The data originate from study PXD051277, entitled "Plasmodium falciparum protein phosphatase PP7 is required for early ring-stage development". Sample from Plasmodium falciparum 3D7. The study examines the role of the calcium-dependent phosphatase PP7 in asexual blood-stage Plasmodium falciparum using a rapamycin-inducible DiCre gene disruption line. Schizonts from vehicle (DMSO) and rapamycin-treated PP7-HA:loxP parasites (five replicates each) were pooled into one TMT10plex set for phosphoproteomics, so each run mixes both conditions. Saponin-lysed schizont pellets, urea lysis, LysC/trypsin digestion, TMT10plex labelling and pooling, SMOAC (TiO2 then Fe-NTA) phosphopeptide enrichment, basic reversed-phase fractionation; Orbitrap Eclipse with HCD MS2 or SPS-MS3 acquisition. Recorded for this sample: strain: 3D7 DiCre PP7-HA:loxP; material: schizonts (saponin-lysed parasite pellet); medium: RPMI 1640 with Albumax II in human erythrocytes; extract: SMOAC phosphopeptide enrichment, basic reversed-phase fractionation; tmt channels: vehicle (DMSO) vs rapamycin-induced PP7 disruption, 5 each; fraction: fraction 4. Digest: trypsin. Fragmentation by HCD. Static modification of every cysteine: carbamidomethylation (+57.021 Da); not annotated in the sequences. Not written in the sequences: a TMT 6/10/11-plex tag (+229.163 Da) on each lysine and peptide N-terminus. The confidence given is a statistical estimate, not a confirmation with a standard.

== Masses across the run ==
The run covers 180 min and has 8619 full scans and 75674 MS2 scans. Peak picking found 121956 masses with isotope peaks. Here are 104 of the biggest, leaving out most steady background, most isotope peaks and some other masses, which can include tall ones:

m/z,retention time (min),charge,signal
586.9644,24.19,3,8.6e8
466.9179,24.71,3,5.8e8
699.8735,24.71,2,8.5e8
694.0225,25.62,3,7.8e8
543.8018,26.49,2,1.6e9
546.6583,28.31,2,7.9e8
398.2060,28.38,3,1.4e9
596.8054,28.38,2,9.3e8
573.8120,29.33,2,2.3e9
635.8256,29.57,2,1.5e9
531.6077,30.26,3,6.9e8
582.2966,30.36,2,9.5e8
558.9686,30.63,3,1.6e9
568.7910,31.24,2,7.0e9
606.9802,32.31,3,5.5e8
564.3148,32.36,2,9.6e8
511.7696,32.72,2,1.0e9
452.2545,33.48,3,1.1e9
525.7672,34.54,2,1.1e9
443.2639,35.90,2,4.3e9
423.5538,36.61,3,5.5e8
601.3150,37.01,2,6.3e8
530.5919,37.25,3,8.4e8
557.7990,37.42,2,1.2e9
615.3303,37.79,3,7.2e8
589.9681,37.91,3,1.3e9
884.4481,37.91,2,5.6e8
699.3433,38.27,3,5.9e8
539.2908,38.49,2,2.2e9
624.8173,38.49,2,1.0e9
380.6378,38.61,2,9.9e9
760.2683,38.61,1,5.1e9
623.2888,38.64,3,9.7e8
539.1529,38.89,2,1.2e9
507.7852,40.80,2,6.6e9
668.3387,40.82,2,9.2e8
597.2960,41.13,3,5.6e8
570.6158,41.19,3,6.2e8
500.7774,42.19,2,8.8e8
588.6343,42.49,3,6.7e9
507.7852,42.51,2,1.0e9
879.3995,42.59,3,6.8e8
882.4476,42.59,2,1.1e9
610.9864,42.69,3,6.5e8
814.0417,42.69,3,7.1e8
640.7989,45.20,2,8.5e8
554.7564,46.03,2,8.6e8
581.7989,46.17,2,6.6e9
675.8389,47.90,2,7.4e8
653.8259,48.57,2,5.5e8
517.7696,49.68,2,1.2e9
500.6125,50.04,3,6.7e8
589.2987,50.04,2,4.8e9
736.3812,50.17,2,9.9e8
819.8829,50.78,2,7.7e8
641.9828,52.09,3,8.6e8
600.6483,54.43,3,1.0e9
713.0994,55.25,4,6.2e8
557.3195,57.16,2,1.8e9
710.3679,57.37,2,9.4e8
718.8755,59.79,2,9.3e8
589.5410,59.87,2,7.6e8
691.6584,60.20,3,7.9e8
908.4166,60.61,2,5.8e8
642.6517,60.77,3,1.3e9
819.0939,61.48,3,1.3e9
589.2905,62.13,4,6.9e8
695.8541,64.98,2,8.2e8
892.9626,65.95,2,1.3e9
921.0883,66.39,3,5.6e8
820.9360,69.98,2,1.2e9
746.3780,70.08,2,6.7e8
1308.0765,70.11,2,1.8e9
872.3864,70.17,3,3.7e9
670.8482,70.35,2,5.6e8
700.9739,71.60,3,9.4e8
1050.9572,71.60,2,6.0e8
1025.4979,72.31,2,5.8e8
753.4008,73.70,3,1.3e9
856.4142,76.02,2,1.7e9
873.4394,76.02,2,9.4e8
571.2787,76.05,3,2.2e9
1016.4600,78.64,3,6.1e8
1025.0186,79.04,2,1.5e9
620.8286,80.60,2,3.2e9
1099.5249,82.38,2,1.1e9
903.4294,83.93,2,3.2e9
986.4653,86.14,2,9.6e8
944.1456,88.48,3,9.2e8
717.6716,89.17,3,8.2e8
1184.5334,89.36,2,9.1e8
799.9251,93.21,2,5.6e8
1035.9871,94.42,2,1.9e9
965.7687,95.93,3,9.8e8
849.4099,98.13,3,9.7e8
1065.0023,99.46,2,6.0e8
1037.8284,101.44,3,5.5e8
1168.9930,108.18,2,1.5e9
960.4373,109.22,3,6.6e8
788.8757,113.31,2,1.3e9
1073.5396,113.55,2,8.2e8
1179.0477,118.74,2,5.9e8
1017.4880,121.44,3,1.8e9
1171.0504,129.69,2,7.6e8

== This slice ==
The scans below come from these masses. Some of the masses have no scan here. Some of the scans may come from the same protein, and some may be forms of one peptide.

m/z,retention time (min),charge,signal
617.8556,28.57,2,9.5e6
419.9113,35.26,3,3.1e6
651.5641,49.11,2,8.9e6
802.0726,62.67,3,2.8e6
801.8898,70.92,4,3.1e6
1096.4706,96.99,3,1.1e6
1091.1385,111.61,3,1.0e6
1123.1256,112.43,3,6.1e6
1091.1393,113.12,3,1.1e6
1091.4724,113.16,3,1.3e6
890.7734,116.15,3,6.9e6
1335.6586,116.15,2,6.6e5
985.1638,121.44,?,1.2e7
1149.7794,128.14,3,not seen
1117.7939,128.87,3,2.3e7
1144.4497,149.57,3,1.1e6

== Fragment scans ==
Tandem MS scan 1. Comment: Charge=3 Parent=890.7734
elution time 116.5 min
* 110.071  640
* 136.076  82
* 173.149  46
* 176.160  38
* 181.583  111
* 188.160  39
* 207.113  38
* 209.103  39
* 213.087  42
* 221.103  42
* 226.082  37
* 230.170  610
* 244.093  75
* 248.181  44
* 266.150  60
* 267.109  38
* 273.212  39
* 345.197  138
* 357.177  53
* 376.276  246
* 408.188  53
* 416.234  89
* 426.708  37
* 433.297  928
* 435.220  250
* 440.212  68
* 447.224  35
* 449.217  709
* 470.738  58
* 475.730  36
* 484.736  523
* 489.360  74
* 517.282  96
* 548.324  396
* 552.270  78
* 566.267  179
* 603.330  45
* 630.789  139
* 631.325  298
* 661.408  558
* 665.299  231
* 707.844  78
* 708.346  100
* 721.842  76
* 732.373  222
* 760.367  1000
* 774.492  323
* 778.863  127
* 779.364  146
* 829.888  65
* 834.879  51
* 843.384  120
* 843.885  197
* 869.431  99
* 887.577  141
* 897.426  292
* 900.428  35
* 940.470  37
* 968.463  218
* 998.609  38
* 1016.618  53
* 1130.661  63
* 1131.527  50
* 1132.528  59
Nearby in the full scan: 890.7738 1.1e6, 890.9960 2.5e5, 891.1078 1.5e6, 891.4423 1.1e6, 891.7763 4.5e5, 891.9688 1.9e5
Match: DATNEHAYES[+79.9663]LNELILDGK
Estimated probability: 0.99
Close rivals: -
Peak annotations: y1 376.276, y2 433.297, y3 548.324, y4 661.408, y5 774.492, y6 887.577, y7 1016.618, y8 1130.661, b1 345.197, b2 416.234, b3 517.282, b4 631.325, b5 760.367, b6 897.426, b6²⁺ 449.217, b7 968.463, b7²⁺ 484.736, b8 1131.527, b8²⁺ 566.267, b9²⁺ 630.789, y3-NH3²⁺ 266.150, y7-H2O 998.609, b6-H2O²⁺ 440.212, b7-H2O²⁺ 475.730, b10-H3PO4²⁺ 665.299, b11-H3PO4²⁺ 721.842, b12-H3PO4²⁺ 778.863, b13-H3PO4²⁺ 843.384, a4 603.330, a5 732.373, a6 869.431, a7 940.470, int. HA 209.103, int. NE-H2O 226.082, int. NE 244.093, int. EH 267.109, int. LNE 357.177, H immonium 110.071, Y immonium 136.076, intact tag 230.170, b12-H3PO4²⁺ iso1 779.364, b13-H3PO4²⁺ iso1 843.885, b8 iso1 1132.528

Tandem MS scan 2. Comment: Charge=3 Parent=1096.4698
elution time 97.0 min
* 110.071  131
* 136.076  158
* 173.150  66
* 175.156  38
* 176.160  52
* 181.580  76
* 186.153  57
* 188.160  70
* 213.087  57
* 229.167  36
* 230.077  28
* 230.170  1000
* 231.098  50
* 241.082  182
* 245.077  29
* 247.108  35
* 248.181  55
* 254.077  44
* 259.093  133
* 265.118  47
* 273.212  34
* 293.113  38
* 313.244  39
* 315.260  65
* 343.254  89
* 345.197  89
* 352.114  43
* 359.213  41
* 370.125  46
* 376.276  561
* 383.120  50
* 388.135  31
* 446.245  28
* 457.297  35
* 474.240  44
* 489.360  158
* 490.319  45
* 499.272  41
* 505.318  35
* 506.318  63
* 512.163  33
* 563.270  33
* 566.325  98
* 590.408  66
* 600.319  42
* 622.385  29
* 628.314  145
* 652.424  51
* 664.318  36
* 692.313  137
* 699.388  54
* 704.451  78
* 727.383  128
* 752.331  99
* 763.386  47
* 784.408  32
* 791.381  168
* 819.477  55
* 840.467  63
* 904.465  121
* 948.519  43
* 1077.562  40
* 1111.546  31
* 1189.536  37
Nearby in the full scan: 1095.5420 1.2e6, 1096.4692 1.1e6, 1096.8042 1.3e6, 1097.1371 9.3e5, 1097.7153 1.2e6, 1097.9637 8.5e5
Match: EGM[+15.9949]EVLSS[+79.9663]DEEEEEEYEEDNTLK
Estimated probability: 0.45
Close rivals: EGM[+15.9949]EVLS[+79.9663]SDEEEEEEYEEDNTLK - 0.40; EGM[+15.9949]EVLSSDEEEEEEY[+79.9663]EEDNTLK - 0.15
Localization is not certain.
Peak annotations (first sequence): y1 376.276, y2 489.360, y3 590.408, y4 704.451, y5 819.477, y6 948.519, y7 1077.562, b1 359.213, b3 563.270, b4 692.313, b5 791.381, b6 904.465, b3-CH4SO 499.272, b4-CH4SO 628.314, b5-CH4SO 727.383, b6-CH4SO 840.467, a4 664.318, a5 763.386, int. EEE-H2O 370.125, int. EEE 388.135, Y immonium 136.076, intact tag 230.170

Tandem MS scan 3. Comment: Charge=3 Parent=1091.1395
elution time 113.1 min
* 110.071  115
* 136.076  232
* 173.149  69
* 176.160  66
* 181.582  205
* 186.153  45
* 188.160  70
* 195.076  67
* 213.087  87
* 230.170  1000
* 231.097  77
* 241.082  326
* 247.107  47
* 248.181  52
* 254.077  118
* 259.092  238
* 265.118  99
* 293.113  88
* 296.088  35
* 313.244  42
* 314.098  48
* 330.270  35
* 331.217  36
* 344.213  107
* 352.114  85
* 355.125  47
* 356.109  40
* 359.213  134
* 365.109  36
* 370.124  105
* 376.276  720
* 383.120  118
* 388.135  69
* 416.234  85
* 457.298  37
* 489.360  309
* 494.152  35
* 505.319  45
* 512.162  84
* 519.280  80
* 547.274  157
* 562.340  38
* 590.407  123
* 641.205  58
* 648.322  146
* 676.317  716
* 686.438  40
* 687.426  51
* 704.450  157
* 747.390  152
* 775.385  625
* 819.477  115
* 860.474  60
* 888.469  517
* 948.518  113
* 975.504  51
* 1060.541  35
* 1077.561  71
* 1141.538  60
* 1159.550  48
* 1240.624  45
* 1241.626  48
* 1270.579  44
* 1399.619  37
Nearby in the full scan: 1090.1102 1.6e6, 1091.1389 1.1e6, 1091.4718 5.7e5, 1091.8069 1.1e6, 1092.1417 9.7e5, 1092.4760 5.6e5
Match: EGMEVLSS[+79.9663]DEEEEEEYEEDNTLK
Estimated probability: 0.95
Close rivals: -
Peak annotations: y1 376.276, y2 489.360, y3 590.407, y4 704.450, y5 819.477, y6 948.518, y7 1077.561, y8 1240.624, b1 359.213, b2 416.234, b3 547.274, b4 676.317, b5 775.385, b6 888.469, b7 975.504, y4-H2O 686.438, y4-NH3 687.426, y4-NH3²⁺ 344.213, y7-NH3 1060.541, b9-H3PO4 1159.550, a1 331.217, a3 519.280, a4 648.322, a5 747.390, a6 860.474, int. EE-CO 231.097, int. EE-H2O 241.082, int. EE 259.092, int. EY-CO 265.118, int. EY 293.113, int. EEE-H2O 370.124, int. EEE 388.135, Y immonium 136.076, intact tag 230.170, y8 iso1 1241.626

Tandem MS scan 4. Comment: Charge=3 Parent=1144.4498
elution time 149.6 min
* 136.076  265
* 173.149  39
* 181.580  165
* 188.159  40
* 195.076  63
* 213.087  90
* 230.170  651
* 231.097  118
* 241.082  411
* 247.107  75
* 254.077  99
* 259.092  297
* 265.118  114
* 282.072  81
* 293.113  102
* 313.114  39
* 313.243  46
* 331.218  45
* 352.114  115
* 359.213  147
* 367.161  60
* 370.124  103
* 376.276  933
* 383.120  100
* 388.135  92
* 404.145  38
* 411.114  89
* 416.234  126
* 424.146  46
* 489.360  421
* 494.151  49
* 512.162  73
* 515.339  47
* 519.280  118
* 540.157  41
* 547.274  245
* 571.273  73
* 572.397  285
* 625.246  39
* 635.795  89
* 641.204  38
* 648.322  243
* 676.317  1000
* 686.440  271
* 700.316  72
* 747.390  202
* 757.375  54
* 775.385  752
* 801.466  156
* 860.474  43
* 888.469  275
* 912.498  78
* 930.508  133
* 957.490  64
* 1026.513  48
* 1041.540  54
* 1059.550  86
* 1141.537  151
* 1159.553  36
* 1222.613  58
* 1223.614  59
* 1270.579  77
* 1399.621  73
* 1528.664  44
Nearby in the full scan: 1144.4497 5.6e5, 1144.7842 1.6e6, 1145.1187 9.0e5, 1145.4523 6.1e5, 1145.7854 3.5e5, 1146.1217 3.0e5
Against scan 3, this peptide measures about 159.93 Da heavier. The peaks in common include scan 3's b1, b2, b3, b4, b5, b6, y1 and y2.
Match: EGMEVLS[+79.9663]S[+79.9663]DEEEEEEYEEDNT[+79.9663]LK
Estimated probability: 0.70
Close rivals: EGMEVLS[+79.9663]SDEEEEEEY[+79.9663]EEDNT[+79.9663]LK - 0.15; EGMEVLSS[+79.9663]DEEEEEEY[+79.9663]EEDNT[+79.9663]LK - 0.10
Localization is not certain.
Peak annotations (first sequence): y1 376.276, y2 489.360, b1 359.213, b2 416.234, b3 547.274, b4 676.317, b5 775.385, b6 888.469, y3-H3PO4 572.397, y4-H3PO4 686.440, y5-H3PO4 801.466, y6-H3PO4 930.508, y7-H3PO4 1059.550, y8-H3PO4 1222.613, b5-H2O 757.375, b7-H3PO4 957.490, a1 331.218, a3 519.280, a4 648.322, a5 747.390, a6 860.474, int. EE-CO 231.097, int. EE-H2O 241.082, int. EE 259.092, int. EY-CO 265.118, int. EY 293.113, int. EEE-H2O 370.124, int. EEE 388.135, Y immonium 136.076, intact tag 230.170, y8-H3PO4 iso1 1223.614

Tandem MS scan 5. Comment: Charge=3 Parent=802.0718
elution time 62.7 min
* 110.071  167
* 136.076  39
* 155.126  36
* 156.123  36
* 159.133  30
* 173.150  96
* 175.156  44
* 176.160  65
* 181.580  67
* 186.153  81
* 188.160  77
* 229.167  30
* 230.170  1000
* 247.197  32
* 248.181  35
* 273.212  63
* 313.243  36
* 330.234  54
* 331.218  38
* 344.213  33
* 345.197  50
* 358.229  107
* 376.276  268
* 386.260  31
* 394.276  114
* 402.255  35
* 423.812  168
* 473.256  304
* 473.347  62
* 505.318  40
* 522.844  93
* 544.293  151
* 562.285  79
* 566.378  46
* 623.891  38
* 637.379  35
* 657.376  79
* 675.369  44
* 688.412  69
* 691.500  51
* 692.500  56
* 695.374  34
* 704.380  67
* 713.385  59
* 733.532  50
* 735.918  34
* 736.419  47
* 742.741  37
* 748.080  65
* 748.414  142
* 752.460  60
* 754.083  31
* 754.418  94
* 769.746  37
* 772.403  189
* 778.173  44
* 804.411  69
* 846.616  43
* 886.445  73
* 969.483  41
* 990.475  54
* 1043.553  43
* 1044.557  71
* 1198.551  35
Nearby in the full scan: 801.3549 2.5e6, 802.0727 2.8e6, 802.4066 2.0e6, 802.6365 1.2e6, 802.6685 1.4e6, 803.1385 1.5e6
Match: QDALDNT[+79.9663]NDM[+15.9949]DLKK
Estimated probability: 0.99
Close rivals: -
Peak annotations: y1 376.276, y2 733.532, y3 846.616, y3²⁺ 423.812, b1 358.229, b2 473.256, b3 544.293, b4 657.376, b5 772.403, b6 886.445, b7-H3PO4 969.483, b9-H3PO4 1198.551, a1 330.234, intact tag 230.170

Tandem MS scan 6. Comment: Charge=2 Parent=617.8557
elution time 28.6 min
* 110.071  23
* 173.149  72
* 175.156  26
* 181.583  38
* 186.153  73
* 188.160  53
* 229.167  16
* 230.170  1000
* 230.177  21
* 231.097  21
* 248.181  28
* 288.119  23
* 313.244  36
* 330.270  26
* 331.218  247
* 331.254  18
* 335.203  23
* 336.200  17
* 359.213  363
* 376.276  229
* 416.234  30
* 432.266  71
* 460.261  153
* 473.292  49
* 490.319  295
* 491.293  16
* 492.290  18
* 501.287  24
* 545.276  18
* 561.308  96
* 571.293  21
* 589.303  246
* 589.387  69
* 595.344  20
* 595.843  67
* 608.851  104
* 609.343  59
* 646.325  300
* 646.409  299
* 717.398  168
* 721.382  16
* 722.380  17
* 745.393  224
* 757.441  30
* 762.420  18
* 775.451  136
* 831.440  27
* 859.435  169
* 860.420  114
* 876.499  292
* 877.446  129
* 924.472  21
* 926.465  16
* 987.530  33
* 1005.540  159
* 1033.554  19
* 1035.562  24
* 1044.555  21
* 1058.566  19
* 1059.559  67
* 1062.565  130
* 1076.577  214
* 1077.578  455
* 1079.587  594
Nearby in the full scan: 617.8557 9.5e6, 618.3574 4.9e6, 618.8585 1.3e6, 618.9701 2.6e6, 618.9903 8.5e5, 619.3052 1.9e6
Match: ETEGVNK
Estimated probability: 0.99
Close rivals: -
Peak annotations: y1 376.276, y2 490.319, y3 589.387, y4 646.409, y5 775.451, y6 876.499, b1 359.213, b2 460.261, b3 589.303, b4 646.325, b5 745.393, b6 859.435, y2-NH3 473.292, y5-H2O 757.441, b3-H2O 571.293, a1 331.218, a2 432.266, a3 561.308, a5 717.398, a6 831.440, p-H2O²⁺ 608.851, p-NH3²⁺ 609.343, int. TE 231.097, int. TEG 288.119, intact tag 230.170

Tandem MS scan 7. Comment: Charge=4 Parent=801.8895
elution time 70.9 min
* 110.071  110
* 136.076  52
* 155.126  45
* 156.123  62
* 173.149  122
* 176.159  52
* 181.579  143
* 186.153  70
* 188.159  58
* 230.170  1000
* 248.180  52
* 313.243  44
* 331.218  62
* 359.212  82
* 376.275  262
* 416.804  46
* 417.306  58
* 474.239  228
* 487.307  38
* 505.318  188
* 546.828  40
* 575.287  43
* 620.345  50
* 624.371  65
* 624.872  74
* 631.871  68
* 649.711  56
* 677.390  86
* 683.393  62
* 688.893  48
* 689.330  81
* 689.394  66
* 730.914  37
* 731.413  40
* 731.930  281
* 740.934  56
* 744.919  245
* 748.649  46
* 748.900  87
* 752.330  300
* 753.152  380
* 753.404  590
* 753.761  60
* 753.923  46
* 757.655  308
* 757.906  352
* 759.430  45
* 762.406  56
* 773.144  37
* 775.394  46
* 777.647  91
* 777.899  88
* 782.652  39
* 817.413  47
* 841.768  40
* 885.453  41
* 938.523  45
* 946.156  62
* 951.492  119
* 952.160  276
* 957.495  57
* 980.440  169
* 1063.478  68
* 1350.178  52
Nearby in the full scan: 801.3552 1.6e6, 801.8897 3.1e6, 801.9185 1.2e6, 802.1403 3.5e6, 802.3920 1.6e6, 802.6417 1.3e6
Match: EDYDIDT[+79.9663]KET[+79.9663]EGVNKDEK
Estimated probability: 0.99
Close rivals: -
Peak annotations: y1 376.275, y2 505.318, y3 620.345, y7²⁺ 624.371, y8²⁺ 688.893, b1 359.212, b2 474.239, b4 752.330, b6 980.440, y2-H2O 487.307, b7-H3PO4 1063.478, b9-H3PO4²⁺ 775.394, a1 331.218, Y immonium 136.076, intact tag 230.170, y7²⁺ iso1 624.872, y8²⁺ iso1 689.394

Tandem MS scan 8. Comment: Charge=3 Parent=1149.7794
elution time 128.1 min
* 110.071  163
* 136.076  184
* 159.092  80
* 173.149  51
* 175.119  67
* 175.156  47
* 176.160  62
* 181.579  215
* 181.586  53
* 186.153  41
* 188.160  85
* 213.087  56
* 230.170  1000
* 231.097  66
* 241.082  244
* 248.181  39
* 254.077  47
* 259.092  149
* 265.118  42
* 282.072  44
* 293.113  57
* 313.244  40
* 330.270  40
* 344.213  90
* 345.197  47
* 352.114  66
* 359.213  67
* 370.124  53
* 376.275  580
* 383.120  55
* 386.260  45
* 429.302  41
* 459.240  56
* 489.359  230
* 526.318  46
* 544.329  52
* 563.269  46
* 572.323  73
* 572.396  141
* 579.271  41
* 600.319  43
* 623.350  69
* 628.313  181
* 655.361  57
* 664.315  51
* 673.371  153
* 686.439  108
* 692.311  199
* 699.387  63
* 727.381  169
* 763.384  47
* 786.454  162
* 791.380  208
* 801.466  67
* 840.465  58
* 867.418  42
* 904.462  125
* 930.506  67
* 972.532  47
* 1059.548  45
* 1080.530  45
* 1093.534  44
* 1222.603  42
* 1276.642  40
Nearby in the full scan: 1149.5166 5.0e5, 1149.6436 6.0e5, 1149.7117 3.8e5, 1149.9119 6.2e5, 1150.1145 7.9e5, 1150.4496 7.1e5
Compared with scan 3, the neutral mass is about 175.92 Da heavier. The peaks in common include that scan's b1, y1 and y2.
Match: EGM[+15.9949]EVLS[+79.9663]S[+79.9663]DEEEEEEYEEDNT[+79.9663]LK
Estimated probability: 0.75
Close rivals: EGM[+15.9949]EVLS[+79.9663]SDEEEEEEY[+79.9663]EEDNT[+79.9663]LK - 0.05; EGM[+15.9949]EVLSS[+79.9663]DEEEEEEY[+79.9663]EEDNT[+79.9663]LK - 0.05
Localization is not certain.
Peak annotations (first sequence): y1 376.275, y2 489.359, y7²⁺ 579.271, b1 359.213, b3 563.269, b4 692.311, b5 791.380, b6 904.462, y3-H3PO4 572.396, y4-H3PO4 686.439, y5-H3PO4 801.466, y6-H3PO4 930.506, y7-H3PO4 1059.548, b4-CH4SO 628.313, b5-CH4SO 727.381, b6-CH4SO 840.465, a4 664.315, a5 763.384, Y immonium 136.076, intact tag 230.170

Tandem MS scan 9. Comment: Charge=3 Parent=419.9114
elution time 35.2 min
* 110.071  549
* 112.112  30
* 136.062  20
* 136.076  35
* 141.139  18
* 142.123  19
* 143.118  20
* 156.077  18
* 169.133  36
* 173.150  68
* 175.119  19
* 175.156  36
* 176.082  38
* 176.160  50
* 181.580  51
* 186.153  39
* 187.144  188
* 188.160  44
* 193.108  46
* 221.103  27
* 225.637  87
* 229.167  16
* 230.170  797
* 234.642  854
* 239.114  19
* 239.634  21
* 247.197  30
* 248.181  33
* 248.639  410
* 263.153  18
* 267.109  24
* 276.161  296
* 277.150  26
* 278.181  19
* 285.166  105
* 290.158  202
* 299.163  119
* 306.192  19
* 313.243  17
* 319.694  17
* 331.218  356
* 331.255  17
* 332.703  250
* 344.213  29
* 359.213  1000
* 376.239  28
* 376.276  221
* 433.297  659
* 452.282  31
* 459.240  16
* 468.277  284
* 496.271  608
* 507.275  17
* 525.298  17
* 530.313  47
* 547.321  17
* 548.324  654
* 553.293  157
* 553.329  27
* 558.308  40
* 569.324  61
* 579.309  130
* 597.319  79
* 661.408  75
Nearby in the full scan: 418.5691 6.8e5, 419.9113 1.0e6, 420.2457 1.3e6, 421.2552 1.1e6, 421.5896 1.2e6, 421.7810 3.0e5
Match: EHTIDGK
Estimated probability: 0.99
Close rivals: -
Peak annotations: y1 376.276, y2 433.297, y3 548.324, y4 661.408, b1 359.213, b2 496.271, b2²⁺ 248.639, b3 597.319, b3²⁺ 299.163, y3-H2O 530.313, b2-H2O²⁺ 239.634, b3-H2O 579.309, b3-H2O²⁺ 290.158, a1 331.218, a2 468.277, a3 569.324, int. HT-H2O 221.103, int. HT 239.114, H immonium 110.071, intact tag 230.170

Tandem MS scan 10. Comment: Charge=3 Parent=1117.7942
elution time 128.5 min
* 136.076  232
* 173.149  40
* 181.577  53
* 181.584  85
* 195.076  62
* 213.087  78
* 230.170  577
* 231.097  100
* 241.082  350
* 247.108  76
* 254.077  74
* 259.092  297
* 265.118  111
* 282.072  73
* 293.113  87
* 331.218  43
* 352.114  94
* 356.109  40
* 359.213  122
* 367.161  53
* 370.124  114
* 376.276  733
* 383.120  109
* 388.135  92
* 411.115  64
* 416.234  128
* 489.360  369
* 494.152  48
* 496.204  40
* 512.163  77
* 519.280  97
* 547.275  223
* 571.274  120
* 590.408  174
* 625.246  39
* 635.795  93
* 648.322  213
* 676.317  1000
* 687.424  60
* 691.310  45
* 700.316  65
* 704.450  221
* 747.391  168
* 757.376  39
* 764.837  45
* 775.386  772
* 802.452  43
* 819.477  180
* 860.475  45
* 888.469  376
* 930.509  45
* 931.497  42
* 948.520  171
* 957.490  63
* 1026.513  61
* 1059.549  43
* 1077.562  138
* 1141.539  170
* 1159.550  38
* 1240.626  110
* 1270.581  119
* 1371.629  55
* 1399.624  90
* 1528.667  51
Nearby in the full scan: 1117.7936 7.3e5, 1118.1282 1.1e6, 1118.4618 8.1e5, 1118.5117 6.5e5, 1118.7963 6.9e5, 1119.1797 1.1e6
Relative to scan 3, this peptide measures about 79.96 Da heavier. Shared peaks include that scan's y1, y2, y3, y4, y5, y6, y7 and y8.
Match: EGMEVLS[+79.9663]S[+79.9663]DEEEEEEYEEDNTLK
Estimated probability: 0.75
Close rivals: EGMEVLSS[+79.9663]DEEEEEEY[+79.9663]EEDNTLK - 0.15; EGMEVLS[+79.9663]SDEEEEEEY[+79.9663]EEDNTLK - 0.10
Localization is not certain.
Peak annotations (first sequence): y1 376.276, y2 489.360, y3 590.408, y4 704.450, y5 819.477, y6 948.520, y7 1077.562, y8 1240.626, b1 359.213, b2 416.234, b3 547.275, b4 676.317, b5 775.386, b6 888.469, y4-NH3 687.424, y5-NH3 802.452, y6-H2O 930.509, y6-NH3 931.497, y7-H2O 1059.549, b5-H2O 757.376, b7-H3PO4 957.490, a1 331.218, a3 519.280, a4 648.322, a5 747.391, a6 860.475, int. EE-CO 231.097, int. EE-H2O 241.082, int. EE 259.092, int. EY-CO 265.118, int. EY 293.113, int. EEE-H2O 370.124, int. EEE 388.135, Y immonium 136.076, intact tag 230.170

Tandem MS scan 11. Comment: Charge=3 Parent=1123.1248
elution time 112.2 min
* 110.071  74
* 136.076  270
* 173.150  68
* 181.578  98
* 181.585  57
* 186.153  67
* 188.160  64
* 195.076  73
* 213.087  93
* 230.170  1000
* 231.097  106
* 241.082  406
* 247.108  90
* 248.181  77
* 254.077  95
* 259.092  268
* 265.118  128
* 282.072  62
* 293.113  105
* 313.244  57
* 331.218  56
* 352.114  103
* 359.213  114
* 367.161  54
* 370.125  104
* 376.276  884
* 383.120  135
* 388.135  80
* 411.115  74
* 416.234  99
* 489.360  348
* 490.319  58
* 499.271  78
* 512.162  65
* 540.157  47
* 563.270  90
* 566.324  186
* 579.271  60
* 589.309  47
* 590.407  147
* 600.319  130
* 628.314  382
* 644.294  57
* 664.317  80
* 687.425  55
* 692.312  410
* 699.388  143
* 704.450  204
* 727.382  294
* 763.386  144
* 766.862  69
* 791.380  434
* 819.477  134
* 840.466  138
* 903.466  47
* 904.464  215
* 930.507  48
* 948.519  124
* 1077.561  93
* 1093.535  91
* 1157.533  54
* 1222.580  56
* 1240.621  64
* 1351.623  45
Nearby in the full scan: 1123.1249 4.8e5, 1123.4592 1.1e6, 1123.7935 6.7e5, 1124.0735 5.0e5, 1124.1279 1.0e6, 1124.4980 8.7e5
Against scan 3, this peptide measures about 95.96 Da heavier. Recurring here: scan 3's y1, y2, y3, y4, y5, y6, y7 and y8.
Match: EGM[+15.9949]EVLS[+79.9663]S[+79.9663]DEEEEEEYEEDNTLK
Estimated probability: 0.90
Close rivals: -
Peak annotations: y1 376.276, y2 489.360, y3 590.407, y4 704.450, y5 819.477, y6 948.519, y7 1077.561, y8 1240.621, b1 359.213, b2 416.234, b3 563.270, b4 692.312, b5 791.380, b6 904.464, y4-NH3 687.425, y6-H2O 930.507, b3-CH4SO 499.271, b4-CH4SO 628.314, b5-CH4SO 727.382, b6-CH4SO 840.466, a1 331.218, a4 664.317, a5 763.386, int. EEE-H2O 370.125, int. EEE 388.135, Y immonium 136.076, intact tag 230.170

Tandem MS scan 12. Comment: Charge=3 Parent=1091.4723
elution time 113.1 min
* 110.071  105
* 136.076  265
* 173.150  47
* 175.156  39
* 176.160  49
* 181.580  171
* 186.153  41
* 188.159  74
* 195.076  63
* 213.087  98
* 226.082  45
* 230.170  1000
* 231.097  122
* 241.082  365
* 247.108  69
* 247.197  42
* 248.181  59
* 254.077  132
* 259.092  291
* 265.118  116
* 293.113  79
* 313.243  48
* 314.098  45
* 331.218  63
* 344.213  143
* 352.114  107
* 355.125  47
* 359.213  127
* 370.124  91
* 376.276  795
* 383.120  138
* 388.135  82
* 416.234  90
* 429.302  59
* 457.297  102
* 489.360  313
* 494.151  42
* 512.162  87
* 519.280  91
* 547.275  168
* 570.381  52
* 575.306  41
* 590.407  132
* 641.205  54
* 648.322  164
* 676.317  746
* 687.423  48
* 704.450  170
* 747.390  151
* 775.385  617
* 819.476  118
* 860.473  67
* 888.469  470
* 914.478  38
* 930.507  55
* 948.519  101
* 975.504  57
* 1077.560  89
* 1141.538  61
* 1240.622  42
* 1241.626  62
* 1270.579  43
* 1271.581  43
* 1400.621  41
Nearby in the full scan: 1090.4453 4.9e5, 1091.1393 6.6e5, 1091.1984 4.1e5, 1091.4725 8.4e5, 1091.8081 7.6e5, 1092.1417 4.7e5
Match: EGMEVLSS[+79.9663]DEEEEEEYEEDNTLK picked at isotope +1
Estimated probability: 0.90
Close rivals: -
Peak annotations: y1 376.276, y2 489.360, y3 590.407, y4 704.450, y5 819.476, y6 948.519, y7 1077.560, y8 1240.622, b1 359.213, b2 416.234, b3 547.275, b4 676.317, b5 775.385, b6 888.469, b7 975.504, y4-NH3 687.423, y4-NH3²⁺ 344.213, y6-H2O 930.507, a1 331.218, a3 519.280, a4 648.322, a5 747.390, a6 860.473, int. EE-CO 231.097, int. EE-H2O 241.082, int. EE 259.092, int. EY-CO 265.118, int. EY 293.113, int. EEE-H2O 370.124, int. EEE 388.135, Y immonium 136.076, intact tag 230.170, y8 iso1 1241.626

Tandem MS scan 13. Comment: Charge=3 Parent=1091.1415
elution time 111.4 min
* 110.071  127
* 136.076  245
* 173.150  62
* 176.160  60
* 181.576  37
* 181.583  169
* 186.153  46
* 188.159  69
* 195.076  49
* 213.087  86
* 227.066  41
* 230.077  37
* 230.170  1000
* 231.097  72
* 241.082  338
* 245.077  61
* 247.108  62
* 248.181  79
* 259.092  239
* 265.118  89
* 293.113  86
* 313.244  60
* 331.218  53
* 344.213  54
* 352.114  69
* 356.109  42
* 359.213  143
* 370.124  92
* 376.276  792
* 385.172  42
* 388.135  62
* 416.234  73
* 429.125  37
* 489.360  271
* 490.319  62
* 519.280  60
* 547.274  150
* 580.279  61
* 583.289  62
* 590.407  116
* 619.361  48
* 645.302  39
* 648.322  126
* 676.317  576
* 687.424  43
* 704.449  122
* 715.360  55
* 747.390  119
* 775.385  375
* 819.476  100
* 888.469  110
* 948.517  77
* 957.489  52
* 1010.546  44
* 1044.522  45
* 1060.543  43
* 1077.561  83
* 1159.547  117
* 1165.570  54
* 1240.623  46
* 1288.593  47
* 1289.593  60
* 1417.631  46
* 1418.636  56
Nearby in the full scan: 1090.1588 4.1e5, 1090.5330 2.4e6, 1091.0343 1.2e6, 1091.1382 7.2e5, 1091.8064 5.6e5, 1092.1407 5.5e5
The same precursor as scan 3, but 2 min earlier. A modification may sit on another residue here, which would move the fragments between the two sites. Recurring here: that scan's y1, y2, y3, y4, y5, y6, y7 and y8.
Match: EGMEVLS[+79.9663]SDEEEEEEYEEDNTLK
Estimated probability: 0.60
Close rivals: EGMEVLSS[+79.9663]DEEEEEEYEEDNTLK - 0.40
Localization is not certain.
Peak annotations (first sequence): y1 376.276, y2 489.360, y3 590.407, y4 704.449, y5 819.476, y6 948.517, y7 1077.561, y8 1240.623, b1 359.213, b2 416.234, b3 547.274, b4 676.317, b5 775.385, b6 888.469, y4-NH3 687.424, y4-NH3²⁺ 344.213, y7-NH3 1060.543, b7-H3PO4 957.489, b8-H3PO4 1044.522, b9-H3PO4 1159.547, b10-H3PO4 1288.593, b11-H3PO4 1417.631, a1 331.218, a3 519.280, a4 648.322, a5 747.390, int. DE-H2O 227.066, int. DN 230.077, int. EE-CO 231.097, int. EE-H2O 241.082, int. DE 245.077, int. EE 259.092, int. EY-CO 265.118, int. EY 293.113, int. EEE-H2O 370.124, int. EEE 388.135, Y immonium 136.076, intact tag 230.170, b10-H3PO4 iso1 1289.593, b11-H3PO4 iso1 1418.636

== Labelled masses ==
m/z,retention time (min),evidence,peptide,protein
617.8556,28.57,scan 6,ETEGVNK,PF14_0257
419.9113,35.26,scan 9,EHTIDGK,PF14_0257
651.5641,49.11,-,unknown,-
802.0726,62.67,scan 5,QDALDNT[+79.9663]NDM[+15.9949]DLKK,PF14_0257
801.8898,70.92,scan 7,EDYDIDT[+79.9663]KET[+79.9663]EGVNKDEK,PF14_0257
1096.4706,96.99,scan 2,EGM[+15.9949]EVLSS[+79.9663]DEEEEEEYEEDNTLK (site uncertain),PF14_0257
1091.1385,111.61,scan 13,EGMEVLS[+79.9663]SDEEEEEEYEEDNTLK (site uncertain),PF14_0257
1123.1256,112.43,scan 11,EGM[+15.9949]EVLS[+79.9663]S[+79.9663]DEEEEEEYEEDNTLK,PF14_0257
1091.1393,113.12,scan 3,EGMEVLSS[+79.9663]DEEEEEEYEEDNTLK,PF14_0257
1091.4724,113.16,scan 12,EGMEVLSS[+79.9663]DEEEEEEYEEDNTLK picked at isotope +1,PF14_0257
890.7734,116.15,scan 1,DATNEHAYES[+79.9663]LNELILDGK,PF14_0257
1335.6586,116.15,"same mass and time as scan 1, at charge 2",DATNEHAYES[+79.9663]LNELILDGK,PF14_0257
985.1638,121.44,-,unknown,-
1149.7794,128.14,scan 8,EGM[+15.9949]EVLS[+79.9663]S[+79.9663]DEEEEEEYEEDNT[+79.9663]LK (site uncertain),PF14_0257
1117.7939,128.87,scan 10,EGMEVLS[+79.9663]S[+79.9663]DEEEEEEYEEDNTLK (site uncertain),PF14_0257
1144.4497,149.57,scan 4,EGMEVLS[+79.9663]S[+79.9663]DEEEEEEYEEDNT[+79.9663]LK (site uncertain),PF14_0257

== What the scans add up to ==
- Scans 1, 2, 3, 4, 5, 6, 7, 8, 9, 10, 11, 12 and 13: 6 peptides of Acidic leucine-rich nuclear phosphoprotein 32-related protein (PF14_0257, Q8ILI6). These scans cover residues 15-40, 168-190, 241-258 and 264-277 of its 281 residues.